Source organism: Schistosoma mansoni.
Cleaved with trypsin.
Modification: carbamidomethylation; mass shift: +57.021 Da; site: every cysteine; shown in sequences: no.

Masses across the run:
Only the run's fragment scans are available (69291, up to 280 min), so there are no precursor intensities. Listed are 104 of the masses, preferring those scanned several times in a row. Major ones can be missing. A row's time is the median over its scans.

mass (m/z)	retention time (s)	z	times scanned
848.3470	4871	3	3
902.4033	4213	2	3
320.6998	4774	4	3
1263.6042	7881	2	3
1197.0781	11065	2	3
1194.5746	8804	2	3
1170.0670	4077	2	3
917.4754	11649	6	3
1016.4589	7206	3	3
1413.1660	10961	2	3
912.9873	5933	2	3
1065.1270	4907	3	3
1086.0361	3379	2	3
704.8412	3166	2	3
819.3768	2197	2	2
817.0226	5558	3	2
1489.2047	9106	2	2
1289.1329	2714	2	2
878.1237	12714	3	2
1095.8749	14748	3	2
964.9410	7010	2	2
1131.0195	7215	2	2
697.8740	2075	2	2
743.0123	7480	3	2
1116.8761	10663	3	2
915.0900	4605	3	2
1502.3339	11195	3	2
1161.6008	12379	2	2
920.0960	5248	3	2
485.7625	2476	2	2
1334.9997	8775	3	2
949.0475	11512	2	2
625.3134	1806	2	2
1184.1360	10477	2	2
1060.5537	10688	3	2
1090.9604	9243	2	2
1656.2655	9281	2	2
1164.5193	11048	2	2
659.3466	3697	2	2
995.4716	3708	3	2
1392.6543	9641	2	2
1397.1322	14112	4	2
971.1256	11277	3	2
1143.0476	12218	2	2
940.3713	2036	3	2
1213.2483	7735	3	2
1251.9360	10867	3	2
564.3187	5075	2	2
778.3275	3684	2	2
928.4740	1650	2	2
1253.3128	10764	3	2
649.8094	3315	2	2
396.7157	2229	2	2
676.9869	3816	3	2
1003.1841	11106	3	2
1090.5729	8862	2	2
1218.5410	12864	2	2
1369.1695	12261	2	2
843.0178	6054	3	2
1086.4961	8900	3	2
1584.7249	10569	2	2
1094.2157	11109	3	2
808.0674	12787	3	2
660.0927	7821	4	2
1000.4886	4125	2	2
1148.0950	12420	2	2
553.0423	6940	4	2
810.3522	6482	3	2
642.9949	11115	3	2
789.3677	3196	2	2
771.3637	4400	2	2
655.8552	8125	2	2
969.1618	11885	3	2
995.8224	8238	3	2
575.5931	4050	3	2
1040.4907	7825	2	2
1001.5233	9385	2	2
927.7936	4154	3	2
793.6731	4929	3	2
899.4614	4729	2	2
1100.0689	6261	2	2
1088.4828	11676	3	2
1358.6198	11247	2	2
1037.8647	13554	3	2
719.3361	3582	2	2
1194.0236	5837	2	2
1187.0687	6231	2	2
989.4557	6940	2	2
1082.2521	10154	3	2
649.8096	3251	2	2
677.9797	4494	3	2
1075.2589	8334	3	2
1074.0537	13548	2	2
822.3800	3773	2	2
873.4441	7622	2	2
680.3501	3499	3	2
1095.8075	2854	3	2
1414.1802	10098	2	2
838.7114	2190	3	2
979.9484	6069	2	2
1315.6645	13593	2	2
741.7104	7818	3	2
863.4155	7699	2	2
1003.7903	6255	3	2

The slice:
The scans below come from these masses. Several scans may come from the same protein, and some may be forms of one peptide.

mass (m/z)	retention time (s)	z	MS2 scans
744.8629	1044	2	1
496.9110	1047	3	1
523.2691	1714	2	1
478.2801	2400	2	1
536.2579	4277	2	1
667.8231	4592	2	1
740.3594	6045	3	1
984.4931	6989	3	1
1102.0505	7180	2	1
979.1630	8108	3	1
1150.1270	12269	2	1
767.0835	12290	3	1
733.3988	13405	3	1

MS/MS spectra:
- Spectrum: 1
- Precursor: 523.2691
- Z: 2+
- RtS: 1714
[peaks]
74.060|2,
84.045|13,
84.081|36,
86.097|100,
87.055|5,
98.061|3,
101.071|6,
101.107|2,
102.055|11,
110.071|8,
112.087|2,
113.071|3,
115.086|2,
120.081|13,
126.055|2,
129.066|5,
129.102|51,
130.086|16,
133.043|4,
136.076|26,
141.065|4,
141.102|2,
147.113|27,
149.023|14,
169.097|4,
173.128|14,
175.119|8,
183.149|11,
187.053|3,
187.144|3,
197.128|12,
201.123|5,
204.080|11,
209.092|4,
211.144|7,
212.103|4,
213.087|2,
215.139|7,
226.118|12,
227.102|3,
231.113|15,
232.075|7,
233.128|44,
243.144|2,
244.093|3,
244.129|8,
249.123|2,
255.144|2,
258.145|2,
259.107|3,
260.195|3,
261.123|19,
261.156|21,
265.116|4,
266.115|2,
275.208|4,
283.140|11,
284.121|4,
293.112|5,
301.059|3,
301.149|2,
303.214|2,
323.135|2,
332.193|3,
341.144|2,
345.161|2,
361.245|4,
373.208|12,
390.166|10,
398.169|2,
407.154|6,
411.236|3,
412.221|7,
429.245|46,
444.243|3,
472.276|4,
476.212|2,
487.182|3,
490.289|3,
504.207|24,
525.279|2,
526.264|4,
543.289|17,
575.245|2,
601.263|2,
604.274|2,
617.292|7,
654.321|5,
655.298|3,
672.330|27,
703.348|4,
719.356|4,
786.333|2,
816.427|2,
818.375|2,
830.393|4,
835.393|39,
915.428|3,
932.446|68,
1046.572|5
Peak assignments: 147.113 is y1, 261.156 is y2, 332.193 is y3, 429.245 is y4, 543.289 is y5, 672.330 is y6, 835.393 is y7, 932.446 is y8, 211.144 is b2, 617.292 is b5, 129.102 is y1-18, 130.086 is y1-17, 243.144 is y2-18, 244.129 is y2-17, 411.236 is y4-18, 412.221 is y4-17, 526.264 is y5-17, 654.321 is y6-18, 655.298 is y6-17, 818.375 is y7-17, 915.428 is y8-17, 183.149 is a2, 141.102 is PA-28 internal, 169.097 is PA internal, 212.103 is NP internal, 233.128 is PY-28 internal, 244.093 is EN internal, 261.123 is PY internal, 265.116 is YE-28 internal, 283.140 is NPA internal, 293.112 is YE internal, 323.135 is ENP-18 internal, 341.144 is ENP internal, 390.166 is PYE internal, 407.154 is YEN internal, 504.207 is PYEN internal, 601.263 is PYENP internal, 84.045 is imm(E-18), 84.081 is imm(K-17), 86.097 is imm(L/I), 87.055 is imm(N), 101.107 is imm(K), 102.055 is imm(E), 136.076 is imm(Y)
Peptide call: IPYENPANK
Assignment confidence: almost certain
Protein: Guanine nucleotide-binding protein subunit alpha (G4V734)

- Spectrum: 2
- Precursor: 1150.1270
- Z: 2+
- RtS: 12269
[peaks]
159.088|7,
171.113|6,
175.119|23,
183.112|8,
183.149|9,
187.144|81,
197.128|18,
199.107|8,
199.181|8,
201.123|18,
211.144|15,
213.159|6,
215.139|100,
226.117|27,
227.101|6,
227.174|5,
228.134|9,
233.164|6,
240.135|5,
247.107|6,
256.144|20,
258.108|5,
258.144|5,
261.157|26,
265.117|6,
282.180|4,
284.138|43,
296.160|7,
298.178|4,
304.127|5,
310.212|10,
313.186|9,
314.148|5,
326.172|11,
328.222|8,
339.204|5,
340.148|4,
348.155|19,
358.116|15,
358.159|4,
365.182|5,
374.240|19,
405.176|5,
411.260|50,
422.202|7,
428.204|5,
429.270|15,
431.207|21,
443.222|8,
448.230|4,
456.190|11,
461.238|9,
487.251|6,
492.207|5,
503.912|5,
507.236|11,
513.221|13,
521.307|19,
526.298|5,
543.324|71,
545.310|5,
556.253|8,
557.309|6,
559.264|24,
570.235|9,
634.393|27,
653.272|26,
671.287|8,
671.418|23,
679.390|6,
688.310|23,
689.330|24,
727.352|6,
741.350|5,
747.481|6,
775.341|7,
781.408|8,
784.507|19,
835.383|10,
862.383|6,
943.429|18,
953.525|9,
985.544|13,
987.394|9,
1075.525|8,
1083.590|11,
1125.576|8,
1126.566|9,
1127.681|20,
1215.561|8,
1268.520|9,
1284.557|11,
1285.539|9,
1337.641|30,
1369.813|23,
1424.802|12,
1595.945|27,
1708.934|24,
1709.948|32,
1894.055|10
Peak assignments: 261.157 is y2, 374.240 is y3, 521.307 is y4, 634.393 is y5, 747.481 is y6, 215.139 is b2, 328.222 is b3, 429.270 is b4, 197.128 is b2-18, 310.212 is b3-18, 411.260 is b4-18, 187.144 is a2, 405.176 is FQE internal, 431.207 is PWF internal, 492.207 is FQES internal, 559.264 is PWFQ internal, 688.310 is PWFQE internal, 775.341 is PWFQES internal
Peptide call: TIITYPWFQESSVILFLNK
Assignment confidence: almost certain
Protein: Guanine nucleotide-binding protein subunit alpha (G4V734)

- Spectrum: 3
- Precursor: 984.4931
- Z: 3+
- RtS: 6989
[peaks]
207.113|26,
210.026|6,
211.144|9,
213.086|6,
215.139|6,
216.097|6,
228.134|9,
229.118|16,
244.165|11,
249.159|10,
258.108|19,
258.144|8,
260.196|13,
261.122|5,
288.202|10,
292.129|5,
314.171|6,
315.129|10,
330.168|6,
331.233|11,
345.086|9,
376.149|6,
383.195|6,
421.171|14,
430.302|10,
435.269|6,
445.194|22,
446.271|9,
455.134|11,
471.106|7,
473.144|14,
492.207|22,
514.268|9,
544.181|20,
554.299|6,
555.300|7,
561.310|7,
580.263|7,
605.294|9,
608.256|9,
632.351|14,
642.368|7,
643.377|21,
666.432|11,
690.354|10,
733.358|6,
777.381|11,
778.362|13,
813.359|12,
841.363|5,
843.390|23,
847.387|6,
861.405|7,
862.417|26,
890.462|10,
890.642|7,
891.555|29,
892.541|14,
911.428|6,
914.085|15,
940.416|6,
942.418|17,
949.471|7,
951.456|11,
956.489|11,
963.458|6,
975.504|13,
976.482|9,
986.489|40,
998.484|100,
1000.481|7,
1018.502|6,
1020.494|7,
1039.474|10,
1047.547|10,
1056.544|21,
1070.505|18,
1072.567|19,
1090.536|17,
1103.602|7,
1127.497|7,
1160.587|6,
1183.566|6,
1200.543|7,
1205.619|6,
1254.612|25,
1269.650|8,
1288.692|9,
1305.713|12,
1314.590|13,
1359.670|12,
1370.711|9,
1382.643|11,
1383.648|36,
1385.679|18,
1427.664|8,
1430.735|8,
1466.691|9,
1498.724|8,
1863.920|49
Peak assignments: 260.196 is y2, 331.233 is y3, 430.302 is y4, 666.432 is y6, 446.271 is y8^2, 292.129 is b3, 421.171 is b4, 492.207 is b5, 605.294 is b6, 862.417 is b8, 975.504 is b9, 1090.536 is b10, 1382.643 is b12, 1305.713 is y12-64, 207.113 is a2, 258.108 is GEA internal, 314.171 is EAI internal, 330.168 is ETV internal, 561.310 is PQHVV internal, 632.351 is PQHVVA internal
Peptide call: AYGEAIKEIDYETVTTM(+15.99)EPQHVVAIK
Assignment confidence: almost certain
Protein: Guanine nucleotide-binding protein subunit alpha (G4V734)

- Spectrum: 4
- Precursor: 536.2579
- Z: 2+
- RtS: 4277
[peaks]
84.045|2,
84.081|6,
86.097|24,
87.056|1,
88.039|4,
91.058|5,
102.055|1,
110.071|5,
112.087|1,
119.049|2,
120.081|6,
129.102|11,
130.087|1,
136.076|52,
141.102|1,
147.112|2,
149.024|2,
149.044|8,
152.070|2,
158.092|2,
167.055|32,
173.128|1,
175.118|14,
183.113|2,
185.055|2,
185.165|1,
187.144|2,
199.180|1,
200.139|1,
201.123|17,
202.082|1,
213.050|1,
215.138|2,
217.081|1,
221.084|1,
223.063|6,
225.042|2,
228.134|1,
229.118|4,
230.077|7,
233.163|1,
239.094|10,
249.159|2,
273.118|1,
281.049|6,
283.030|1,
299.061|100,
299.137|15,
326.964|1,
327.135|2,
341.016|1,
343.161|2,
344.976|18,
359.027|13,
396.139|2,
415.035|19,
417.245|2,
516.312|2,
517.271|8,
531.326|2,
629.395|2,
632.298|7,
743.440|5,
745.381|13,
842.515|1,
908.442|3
Peak assignments: 175.118 is y1, 517.271 is y4, 632.298 is y5, 745.381 is y6, 908.442 is y7, 327.135 is b2, 158.092 is y1-17, 273.118 is y2-17, 299.137 is a2, 343.161 is LDN internal, 86.097 is imm(L/I), 87.056 is imm(N), 88.039 is imm(D), 112.087 is imm(R-17), 136.076 is imm(Y)
Peptide call: YYLDNLDR
Assignment confidence: almost certain
Protein: Guanine nucleotide-binding protein subunit alpha (G4V734)

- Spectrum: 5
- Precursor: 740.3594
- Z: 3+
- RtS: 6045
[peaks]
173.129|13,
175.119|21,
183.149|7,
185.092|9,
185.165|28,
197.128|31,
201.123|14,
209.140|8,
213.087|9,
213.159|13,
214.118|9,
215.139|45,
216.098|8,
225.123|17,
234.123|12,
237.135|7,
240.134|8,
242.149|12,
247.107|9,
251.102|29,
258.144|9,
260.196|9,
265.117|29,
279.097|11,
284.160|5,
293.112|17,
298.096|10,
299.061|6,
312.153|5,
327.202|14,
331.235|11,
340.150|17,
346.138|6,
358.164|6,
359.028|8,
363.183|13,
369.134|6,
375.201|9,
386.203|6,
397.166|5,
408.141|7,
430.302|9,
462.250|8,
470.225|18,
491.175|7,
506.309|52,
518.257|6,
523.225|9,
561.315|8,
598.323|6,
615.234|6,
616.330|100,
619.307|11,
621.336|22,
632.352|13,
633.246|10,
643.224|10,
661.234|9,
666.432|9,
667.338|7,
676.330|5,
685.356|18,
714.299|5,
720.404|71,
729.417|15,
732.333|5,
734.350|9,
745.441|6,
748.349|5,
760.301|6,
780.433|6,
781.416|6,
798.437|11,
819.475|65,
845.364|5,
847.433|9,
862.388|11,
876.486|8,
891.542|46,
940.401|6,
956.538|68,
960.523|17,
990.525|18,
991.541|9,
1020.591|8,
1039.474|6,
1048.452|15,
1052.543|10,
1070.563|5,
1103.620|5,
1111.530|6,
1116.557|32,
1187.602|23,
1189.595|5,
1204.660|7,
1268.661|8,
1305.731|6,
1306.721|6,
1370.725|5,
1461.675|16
Relative to scan 3, this peptide measures about 732.40 Da lighter. Recurring here: scan 3's y2, y3, y4 and y6.
Peak assignments: 260.196 is y2, 331.235 is y3, 430.302 is y4, 666.432 is y6, 891.542 is y8, 1020.591 is y9, 1268.661 is y11, 685.356 is y12^2, 358.164 is b3, 1103.620 is y10-64, 225.123 is b2-18, 340.150 is b3-18, 215.139 is a2, 734.350 is prec-18^3
Peptide call: EIDYETVTTM(+15.99)EPQHVVAIK
Assignment confidence: highly likely
Protein: Guanine nucleotide-binding protein subunit alpha (G4V734)

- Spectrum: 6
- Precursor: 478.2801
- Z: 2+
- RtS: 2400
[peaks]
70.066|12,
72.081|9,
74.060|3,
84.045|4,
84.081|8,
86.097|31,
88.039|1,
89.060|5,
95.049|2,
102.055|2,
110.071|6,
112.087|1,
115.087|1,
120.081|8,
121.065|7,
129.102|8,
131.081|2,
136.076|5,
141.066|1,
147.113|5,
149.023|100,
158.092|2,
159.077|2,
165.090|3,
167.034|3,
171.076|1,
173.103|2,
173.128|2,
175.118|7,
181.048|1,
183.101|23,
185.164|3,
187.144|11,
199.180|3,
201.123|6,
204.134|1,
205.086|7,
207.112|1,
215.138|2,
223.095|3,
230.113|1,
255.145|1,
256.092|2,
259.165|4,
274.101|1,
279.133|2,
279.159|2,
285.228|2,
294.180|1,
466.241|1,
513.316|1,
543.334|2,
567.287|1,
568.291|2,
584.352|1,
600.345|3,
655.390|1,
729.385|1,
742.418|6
Peak assignments: 175.118 is y1, 600.345 is y5, 729.385 is y6, 158.092 is y1-17, 199.180 is a2, 70.066 is imm(P), 84.045 is imm(E-18), 86.097 is imm(L/I), 102.055 is imm(E), 112.087 is imm(R-17)
Peptide call: LIEPIQSR
Assignment confidence: less likely
Protein: Replication factor C subunit 2 (A0A3Q0KN76), if the peptide is right

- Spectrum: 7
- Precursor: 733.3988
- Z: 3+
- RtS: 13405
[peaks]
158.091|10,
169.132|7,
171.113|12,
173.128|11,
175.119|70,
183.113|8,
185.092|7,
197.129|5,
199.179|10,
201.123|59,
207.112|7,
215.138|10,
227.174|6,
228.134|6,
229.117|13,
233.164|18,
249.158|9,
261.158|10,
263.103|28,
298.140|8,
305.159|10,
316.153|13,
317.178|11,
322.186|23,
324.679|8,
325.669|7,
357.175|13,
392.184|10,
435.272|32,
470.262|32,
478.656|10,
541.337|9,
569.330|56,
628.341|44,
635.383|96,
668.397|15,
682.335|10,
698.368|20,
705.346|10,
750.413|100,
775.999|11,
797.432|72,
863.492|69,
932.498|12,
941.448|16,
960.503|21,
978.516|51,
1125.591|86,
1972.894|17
Peak assignments: 175.119 is y1, 322.186 is y2, 435.272 is y3, 635.383 is y5, 750.413 is y6, 863.492 is y7, 978.516 is y8, 1125.591 is y9, 197.129 is b2, 569.330 is b6, 668.397 is b7, 797.432 is b8, 960.503 is b9, 158.091 is y1-17, 305.159 is y2-17, 169.132 is a2, 541.337 is a6, 171.113 is GI internal, 173.128 is SI-28 internal, 183.113 is SI-18 internal, 199.179 is II-28 internal, 201.123 is SI internal, 227.174 is II internal, 229.117 is VE internal, 233.164 is LF-28 internal, 261.158 is LF internal, 263.103 is FD internal, 357.175 is PTTG internal, 392.184 is VEY internal, 470.262 is PTTGI internal
Peptide call: VPTTGIVEYLFDLDSIIFR
Assignment confidence: almost certain
Protein: Guanine nucleotide-binding protein subunit alpha (G4V734)

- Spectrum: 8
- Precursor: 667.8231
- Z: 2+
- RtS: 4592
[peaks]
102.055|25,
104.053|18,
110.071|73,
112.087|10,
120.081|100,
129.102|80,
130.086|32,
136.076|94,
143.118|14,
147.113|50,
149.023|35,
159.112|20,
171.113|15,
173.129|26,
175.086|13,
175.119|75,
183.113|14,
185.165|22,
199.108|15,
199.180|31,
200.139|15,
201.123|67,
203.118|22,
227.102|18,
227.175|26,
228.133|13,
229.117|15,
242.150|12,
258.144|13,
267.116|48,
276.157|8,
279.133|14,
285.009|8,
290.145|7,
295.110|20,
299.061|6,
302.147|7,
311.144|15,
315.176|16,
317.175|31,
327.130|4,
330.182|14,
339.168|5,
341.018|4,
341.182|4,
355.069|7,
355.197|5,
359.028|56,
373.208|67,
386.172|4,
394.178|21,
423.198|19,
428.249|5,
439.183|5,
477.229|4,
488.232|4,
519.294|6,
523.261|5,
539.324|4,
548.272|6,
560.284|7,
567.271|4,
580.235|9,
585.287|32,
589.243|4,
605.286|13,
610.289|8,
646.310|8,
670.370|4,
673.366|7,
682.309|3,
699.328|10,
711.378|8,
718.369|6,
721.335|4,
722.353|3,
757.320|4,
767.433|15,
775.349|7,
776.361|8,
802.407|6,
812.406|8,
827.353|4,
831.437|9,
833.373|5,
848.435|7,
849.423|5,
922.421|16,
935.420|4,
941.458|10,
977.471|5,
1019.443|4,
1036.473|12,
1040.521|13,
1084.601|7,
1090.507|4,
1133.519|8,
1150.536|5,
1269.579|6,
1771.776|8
Peak assignments: 147.113 is y1, 276.157 is y2, 373.208 is y3, 488.232 is y4, 585.287 is y5, 699.328 is y6, 812.406 is y7, 941.458 is y8, 1040.521 is y9, 295.110 is b2, 394.178 is b3, 129.102 is y1-18, 130.086 is y1-17, 258.144 is y2-18, 355.197 is y3-18, 567.271 is y5-18, 682.309 is y6-17, 330.182 is b3-64, 267.116 is a2, 327.130 is NPD internal, 439.183 is PDPE internal, 102.055 is imm(E), 104.053 is imm(M), 120.081 is imm(F)
Peptide call: M(+15.99)FVELNPDPEK
Assignment confidence: highly likely
Protein: Guanine nucleotide-binding protein subunit alpha (G4V734)

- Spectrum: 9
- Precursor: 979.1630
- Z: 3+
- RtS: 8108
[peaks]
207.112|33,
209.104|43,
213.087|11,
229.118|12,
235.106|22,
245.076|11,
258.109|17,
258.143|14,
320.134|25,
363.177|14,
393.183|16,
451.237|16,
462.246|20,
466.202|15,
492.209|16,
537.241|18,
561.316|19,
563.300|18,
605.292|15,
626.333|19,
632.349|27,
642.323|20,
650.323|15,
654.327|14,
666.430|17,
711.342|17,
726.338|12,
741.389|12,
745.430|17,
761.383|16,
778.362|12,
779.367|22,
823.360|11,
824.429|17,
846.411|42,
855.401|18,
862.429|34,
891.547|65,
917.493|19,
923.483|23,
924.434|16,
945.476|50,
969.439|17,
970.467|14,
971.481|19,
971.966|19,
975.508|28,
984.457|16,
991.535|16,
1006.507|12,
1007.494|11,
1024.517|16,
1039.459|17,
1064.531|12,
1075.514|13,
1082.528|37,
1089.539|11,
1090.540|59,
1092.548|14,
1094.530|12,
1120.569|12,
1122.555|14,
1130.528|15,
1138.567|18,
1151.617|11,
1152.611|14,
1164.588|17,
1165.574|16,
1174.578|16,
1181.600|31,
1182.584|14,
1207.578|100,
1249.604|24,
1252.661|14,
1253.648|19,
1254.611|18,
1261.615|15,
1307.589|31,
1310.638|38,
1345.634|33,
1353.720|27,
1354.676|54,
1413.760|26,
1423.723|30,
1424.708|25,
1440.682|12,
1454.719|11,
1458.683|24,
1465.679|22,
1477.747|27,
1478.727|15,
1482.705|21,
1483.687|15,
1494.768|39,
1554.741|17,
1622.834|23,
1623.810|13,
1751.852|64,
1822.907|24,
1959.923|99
Relative to scan 3, the neutral mass is about 15.99 Da lighter. Recurring here: scan 3's b5, b6, b8, b9, b10 and y6.
Peak assignments: 666.430 is y6, 891.547 is y8, 1151.617 is y10, 1252.661 is y11, 1353.720 is y12, 923.483 is y16^2, 235.106 is b2, 492.209 is b5, 605.292 is b6, 862.429 is b8, 975.508 is b9, 1090.540 is b10, 1483.687 is b13, 971.966 is y17-18^2, 1423.723 is y25-18^2, 1465.679 is b13-18, 207.112 is a2, 1152.611 is y10 isotope
Peptide call: AYGEAIKEIDYETVTTMEPQHVVAIK
Assignment confidence: highly likely
Protein: Guanine nucleotide-binding protein subunit alpha (G4V734)

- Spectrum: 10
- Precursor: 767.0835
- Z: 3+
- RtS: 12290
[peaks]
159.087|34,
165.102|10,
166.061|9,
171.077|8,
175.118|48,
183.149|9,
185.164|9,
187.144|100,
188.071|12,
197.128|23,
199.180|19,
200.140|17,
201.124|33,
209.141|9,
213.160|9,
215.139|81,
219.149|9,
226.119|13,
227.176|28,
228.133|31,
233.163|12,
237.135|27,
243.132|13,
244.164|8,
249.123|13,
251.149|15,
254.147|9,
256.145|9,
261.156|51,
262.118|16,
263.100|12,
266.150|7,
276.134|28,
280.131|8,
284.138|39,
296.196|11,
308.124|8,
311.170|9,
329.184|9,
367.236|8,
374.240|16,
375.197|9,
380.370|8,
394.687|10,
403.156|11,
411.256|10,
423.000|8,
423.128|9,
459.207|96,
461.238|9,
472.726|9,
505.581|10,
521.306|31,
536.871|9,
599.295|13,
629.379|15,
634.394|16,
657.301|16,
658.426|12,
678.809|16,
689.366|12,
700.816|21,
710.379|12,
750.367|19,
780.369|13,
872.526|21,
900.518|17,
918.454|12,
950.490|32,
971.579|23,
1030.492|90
The same neutral mass as scan 2, at another charge and at about the same time. The peaks in common include that scan's b2, y2, y3, y4 and y5.
Peak assignments: 261.156 is y2, 374.240 is y3, 521.306 is y4, 634.394 is y5, 215.139 is b2, 197.128 is b2-18, 411.256 is b4-18, 187.144 is a2
Peptide call: TIITYPWFQESSVILFLNK
Assignment confidence: highly likely
Protein: Guanine nucleotide-binding protein subunit alpha (G4V734)

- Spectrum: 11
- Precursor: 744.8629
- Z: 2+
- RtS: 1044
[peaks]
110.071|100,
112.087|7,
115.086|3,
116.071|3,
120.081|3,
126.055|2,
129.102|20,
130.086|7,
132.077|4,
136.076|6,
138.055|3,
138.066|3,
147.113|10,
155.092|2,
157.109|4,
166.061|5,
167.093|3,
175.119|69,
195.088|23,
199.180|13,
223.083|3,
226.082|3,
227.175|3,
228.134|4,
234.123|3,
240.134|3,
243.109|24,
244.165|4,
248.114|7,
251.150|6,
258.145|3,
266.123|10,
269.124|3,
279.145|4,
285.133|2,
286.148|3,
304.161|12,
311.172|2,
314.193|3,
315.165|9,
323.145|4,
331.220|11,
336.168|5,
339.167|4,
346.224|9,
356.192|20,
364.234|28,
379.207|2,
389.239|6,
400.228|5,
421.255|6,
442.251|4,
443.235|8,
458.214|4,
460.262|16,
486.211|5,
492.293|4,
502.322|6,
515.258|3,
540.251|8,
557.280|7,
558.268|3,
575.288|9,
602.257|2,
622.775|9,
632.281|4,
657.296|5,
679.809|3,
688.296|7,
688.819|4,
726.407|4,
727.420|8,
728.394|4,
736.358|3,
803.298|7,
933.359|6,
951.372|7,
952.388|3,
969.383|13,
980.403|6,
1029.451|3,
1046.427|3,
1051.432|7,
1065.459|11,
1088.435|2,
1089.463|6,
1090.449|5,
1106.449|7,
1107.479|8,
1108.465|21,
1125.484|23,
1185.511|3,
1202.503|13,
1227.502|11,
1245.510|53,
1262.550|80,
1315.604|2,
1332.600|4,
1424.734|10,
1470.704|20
Peak assignments: 175.119 is y1, 331.220 is y2, 460.262 is y3, 575.288 is y4, 1125.484 is y10, 1262.550 is y11, 227.175 is b2, 364.234 is b3, 421.255 is b4, 492.293 is b5, 157.109 is y1-18, 314.193 is y2-17, 442.251 is y3-18, 443.235 is y3-17, 557.280 is y4-18, 558.268 is y4-17, 980.403 is y8-17, 1107.479 is y10-18, 1108.465 is y10-17, 622.775 is y11-18^2, 679.809 is y12-17^2, 346.224 is b3-18, 199.180 is a2, 167.093 is HG-28 internal, 195.088 is HG internal, 251.150 is IH internal, 266.123 is HGA internal, 286.148 is ER internal, 323.145 is HGAG internal, 379.207 is IHGA internal, 110.071 is imm(H), 112.087 is imm(R-17), 136.076 is imm(Y)
Peptide call: IIHGAGYSDDERR
Assignment confidence: almost certain
Protein: Guanine nucleotide-binding protein subunit alpha (G4V734)

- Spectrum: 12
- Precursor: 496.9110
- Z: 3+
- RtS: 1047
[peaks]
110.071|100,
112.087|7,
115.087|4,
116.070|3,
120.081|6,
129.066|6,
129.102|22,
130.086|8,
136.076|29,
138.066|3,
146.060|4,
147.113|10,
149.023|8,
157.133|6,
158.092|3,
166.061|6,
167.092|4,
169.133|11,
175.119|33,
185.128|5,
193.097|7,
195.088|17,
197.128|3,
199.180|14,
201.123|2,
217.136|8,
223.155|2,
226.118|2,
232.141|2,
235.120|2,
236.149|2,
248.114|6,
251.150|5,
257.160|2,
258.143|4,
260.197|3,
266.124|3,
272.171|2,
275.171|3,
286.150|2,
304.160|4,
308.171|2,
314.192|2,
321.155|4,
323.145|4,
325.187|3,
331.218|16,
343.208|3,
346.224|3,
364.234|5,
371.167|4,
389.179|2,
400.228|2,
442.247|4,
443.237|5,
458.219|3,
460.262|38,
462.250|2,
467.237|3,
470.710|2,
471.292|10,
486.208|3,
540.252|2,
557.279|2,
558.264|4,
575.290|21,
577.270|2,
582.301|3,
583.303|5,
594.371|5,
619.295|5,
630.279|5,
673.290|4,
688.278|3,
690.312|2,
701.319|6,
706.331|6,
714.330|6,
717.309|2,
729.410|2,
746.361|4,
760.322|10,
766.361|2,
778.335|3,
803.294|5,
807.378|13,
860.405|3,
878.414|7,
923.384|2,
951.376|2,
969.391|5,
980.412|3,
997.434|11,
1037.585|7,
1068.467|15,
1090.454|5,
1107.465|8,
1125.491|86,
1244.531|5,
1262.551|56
The same neutral mass as scan 11, in a different charge state and at about the same time. Shared peaks include scan 11's b3, y1, y2, y3, y4, y10 and y11.
Peak assignments: 175.119 is y1, 331.218 is y2, 460.262 is y3, 575.290 is y4, 690.312 is y5, 389.179 is y6^2, 470.710 is y7^2, 997.434 is y8, 1068.467 is y9, 1125.491 is y10, 1262.551 is y11, 364.234 is b3, 158.092 is y1-17, 314.192 is y2-17, 442.247 is y3-18, 443.237 is y3-17, 557.279 is y4-18, 558.264 is y4-17, 673.290 is y5-17, 760.322 is y6-17, 923.384 is y7-17, 980.412 is y8-17, 1244.531 is y11-18, 346.224 is b3-18, 199.180 is a2, 129.066 is GA internal, 167.092 is HG-28 internal, 195.088 is HG internal, 223.155 is IH-28 internal, 251.150 is IH internal, 266.124 is HGA internal, 286.150 is ER internal, 308.171 is IHG internal, 323.145 is HGAG internal, 110.071 is imm(H), 112.087 is imm(R-17), 136.076 is imm(Y)
Peptide call: IIHGAGYSDDERR
Assignment confidence: almost certain
Protein: Guanine nucleotide-binding protein subunit alpha (G4V734)

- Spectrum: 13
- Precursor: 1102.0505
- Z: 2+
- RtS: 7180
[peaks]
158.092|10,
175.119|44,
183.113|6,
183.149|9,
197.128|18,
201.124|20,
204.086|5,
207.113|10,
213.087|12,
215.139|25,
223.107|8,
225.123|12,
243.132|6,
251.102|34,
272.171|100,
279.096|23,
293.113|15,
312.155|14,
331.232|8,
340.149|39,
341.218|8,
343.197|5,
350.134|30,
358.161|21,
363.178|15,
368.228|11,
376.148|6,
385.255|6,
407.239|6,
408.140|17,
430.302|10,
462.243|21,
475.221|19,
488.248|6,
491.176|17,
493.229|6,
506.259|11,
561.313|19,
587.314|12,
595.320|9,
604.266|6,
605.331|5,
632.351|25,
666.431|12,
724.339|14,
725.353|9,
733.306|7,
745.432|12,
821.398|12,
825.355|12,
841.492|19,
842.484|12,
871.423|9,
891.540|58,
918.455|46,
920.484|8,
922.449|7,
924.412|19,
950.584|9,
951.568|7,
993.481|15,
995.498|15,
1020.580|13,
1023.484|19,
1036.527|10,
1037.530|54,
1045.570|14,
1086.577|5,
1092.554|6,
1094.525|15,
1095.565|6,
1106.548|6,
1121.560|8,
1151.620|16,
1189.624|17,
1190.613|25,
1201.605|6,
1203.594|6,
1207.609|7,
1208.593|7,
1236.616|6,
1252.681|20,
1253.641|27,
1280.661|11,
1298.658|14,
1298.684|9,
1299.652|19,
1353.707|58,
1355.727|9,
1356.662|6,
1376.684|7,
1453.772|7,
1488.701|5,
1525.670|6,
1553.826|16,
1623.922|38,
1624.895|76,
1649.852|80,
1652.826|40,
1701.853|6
Against scan 5, the neutral mass is about 15.97 Da lighter. The peaks in common include scan 5's b3, y3, y4, y6, y8 and y9. Moved by the same mass: that scan's y11 to 1252.681.
Peak assignments: 331.232 is y3, 430.302 is y4, 666.431 is y6, 891.540 is y8, 1020.580 is y9, 1151.620 is y10, 1252.681 is y11, 1353.707 is y12, 1553.826 is y14, 1037.530 is y18^2, 243.132 is b2, 358.161 is b3, 225.123 is b2-18, 340.149 is b3-18, 733.306 is b6-18, 215.139 is a2, 363.178 is PQH internal, 407.239 is HVVA internal, 408.140 is DYE internal, 462.243 is PQHV internal, 493.229 is YETV internal, 561.313 is PQHVV internal, 632.351 is PQHVVA internal
Peptide call: EIDYETVTTMEPQHVVAIK
Assignment confidence: almost certain
Protein: Guanine nucleotide-binding protein subunit alpha (G4V734)

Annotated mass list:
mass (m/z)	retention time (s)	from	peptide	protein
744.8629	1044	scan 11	IIHGAGYSDDERR	Guanine nucleotide-binding protein subunit alpha (G4V734)
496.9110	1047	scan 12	IIHGAGYSDDERR	Guanine nucleotide-binding protein subunit alpha (G4V734)
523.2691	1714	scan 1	IPYENPANK	Guanine nucleotide-binding protein subunit alpha (G4V734)
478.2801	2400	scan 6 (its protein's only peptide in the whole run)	LIEPIQSR (only a guess)	Replication factor C subunit 2 (A0A3Q0KN76), if the peptide is right (rests on one peptide)
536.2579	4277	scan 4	YYLDNLDR	Guanine nucleotide-binding protein subunit alpha (G4V734)
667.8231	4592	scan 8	M(+15.99)FVELNPDPEK	Guanine nucleotide-binding protein subunit alpha (G4V734)
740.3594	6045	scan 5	EIDYETVTTM(+15.99)EPQHVVAIK	Guanine nucleotide-binding protein subunit alpha (G4V734)
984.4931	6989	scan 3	AYGEAIKEIDYETVTTM(+15.99)EPQHVVAIK	Guanine nucleotide-binding protein subunit alpha (G4V734)
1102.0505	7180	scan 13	EIDYETVTTMEPQHVVAIK	Guanine nucleotide-binding protein subunit alpha (G4V734)
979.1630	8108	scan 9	AYGEAIKEIDYETVTTMEPQHVVAIK	Guanine nucleotide-binding protein subunit alpha (G4V734)
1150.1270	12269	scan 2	TIITYPWFQESSVILFLNK	Guanine nucleotide-binding protein subunit alpha (G4V734)
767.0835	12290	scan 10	TIITYPWFQESSVILFLNK	Guanine nucleotide-binding protein subunit alpha (G4V734)
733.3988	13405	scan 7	VPTTGIVEYLFDLDSIIFR	Guanine nucleotide-binding protein subunit alpha (G4V734)

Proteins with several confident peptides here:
- Scans 1, 2, 3, 4, 5, 7, 8, 9, 10, 11, 12 and 13: 8 peptides of Guanine nucleotide-binding protein subunit alpha (G4V734). These scans cover residues 55-67, 93-127, 153-160, 178-196, 251-269 and 306-316 of its 353 residues.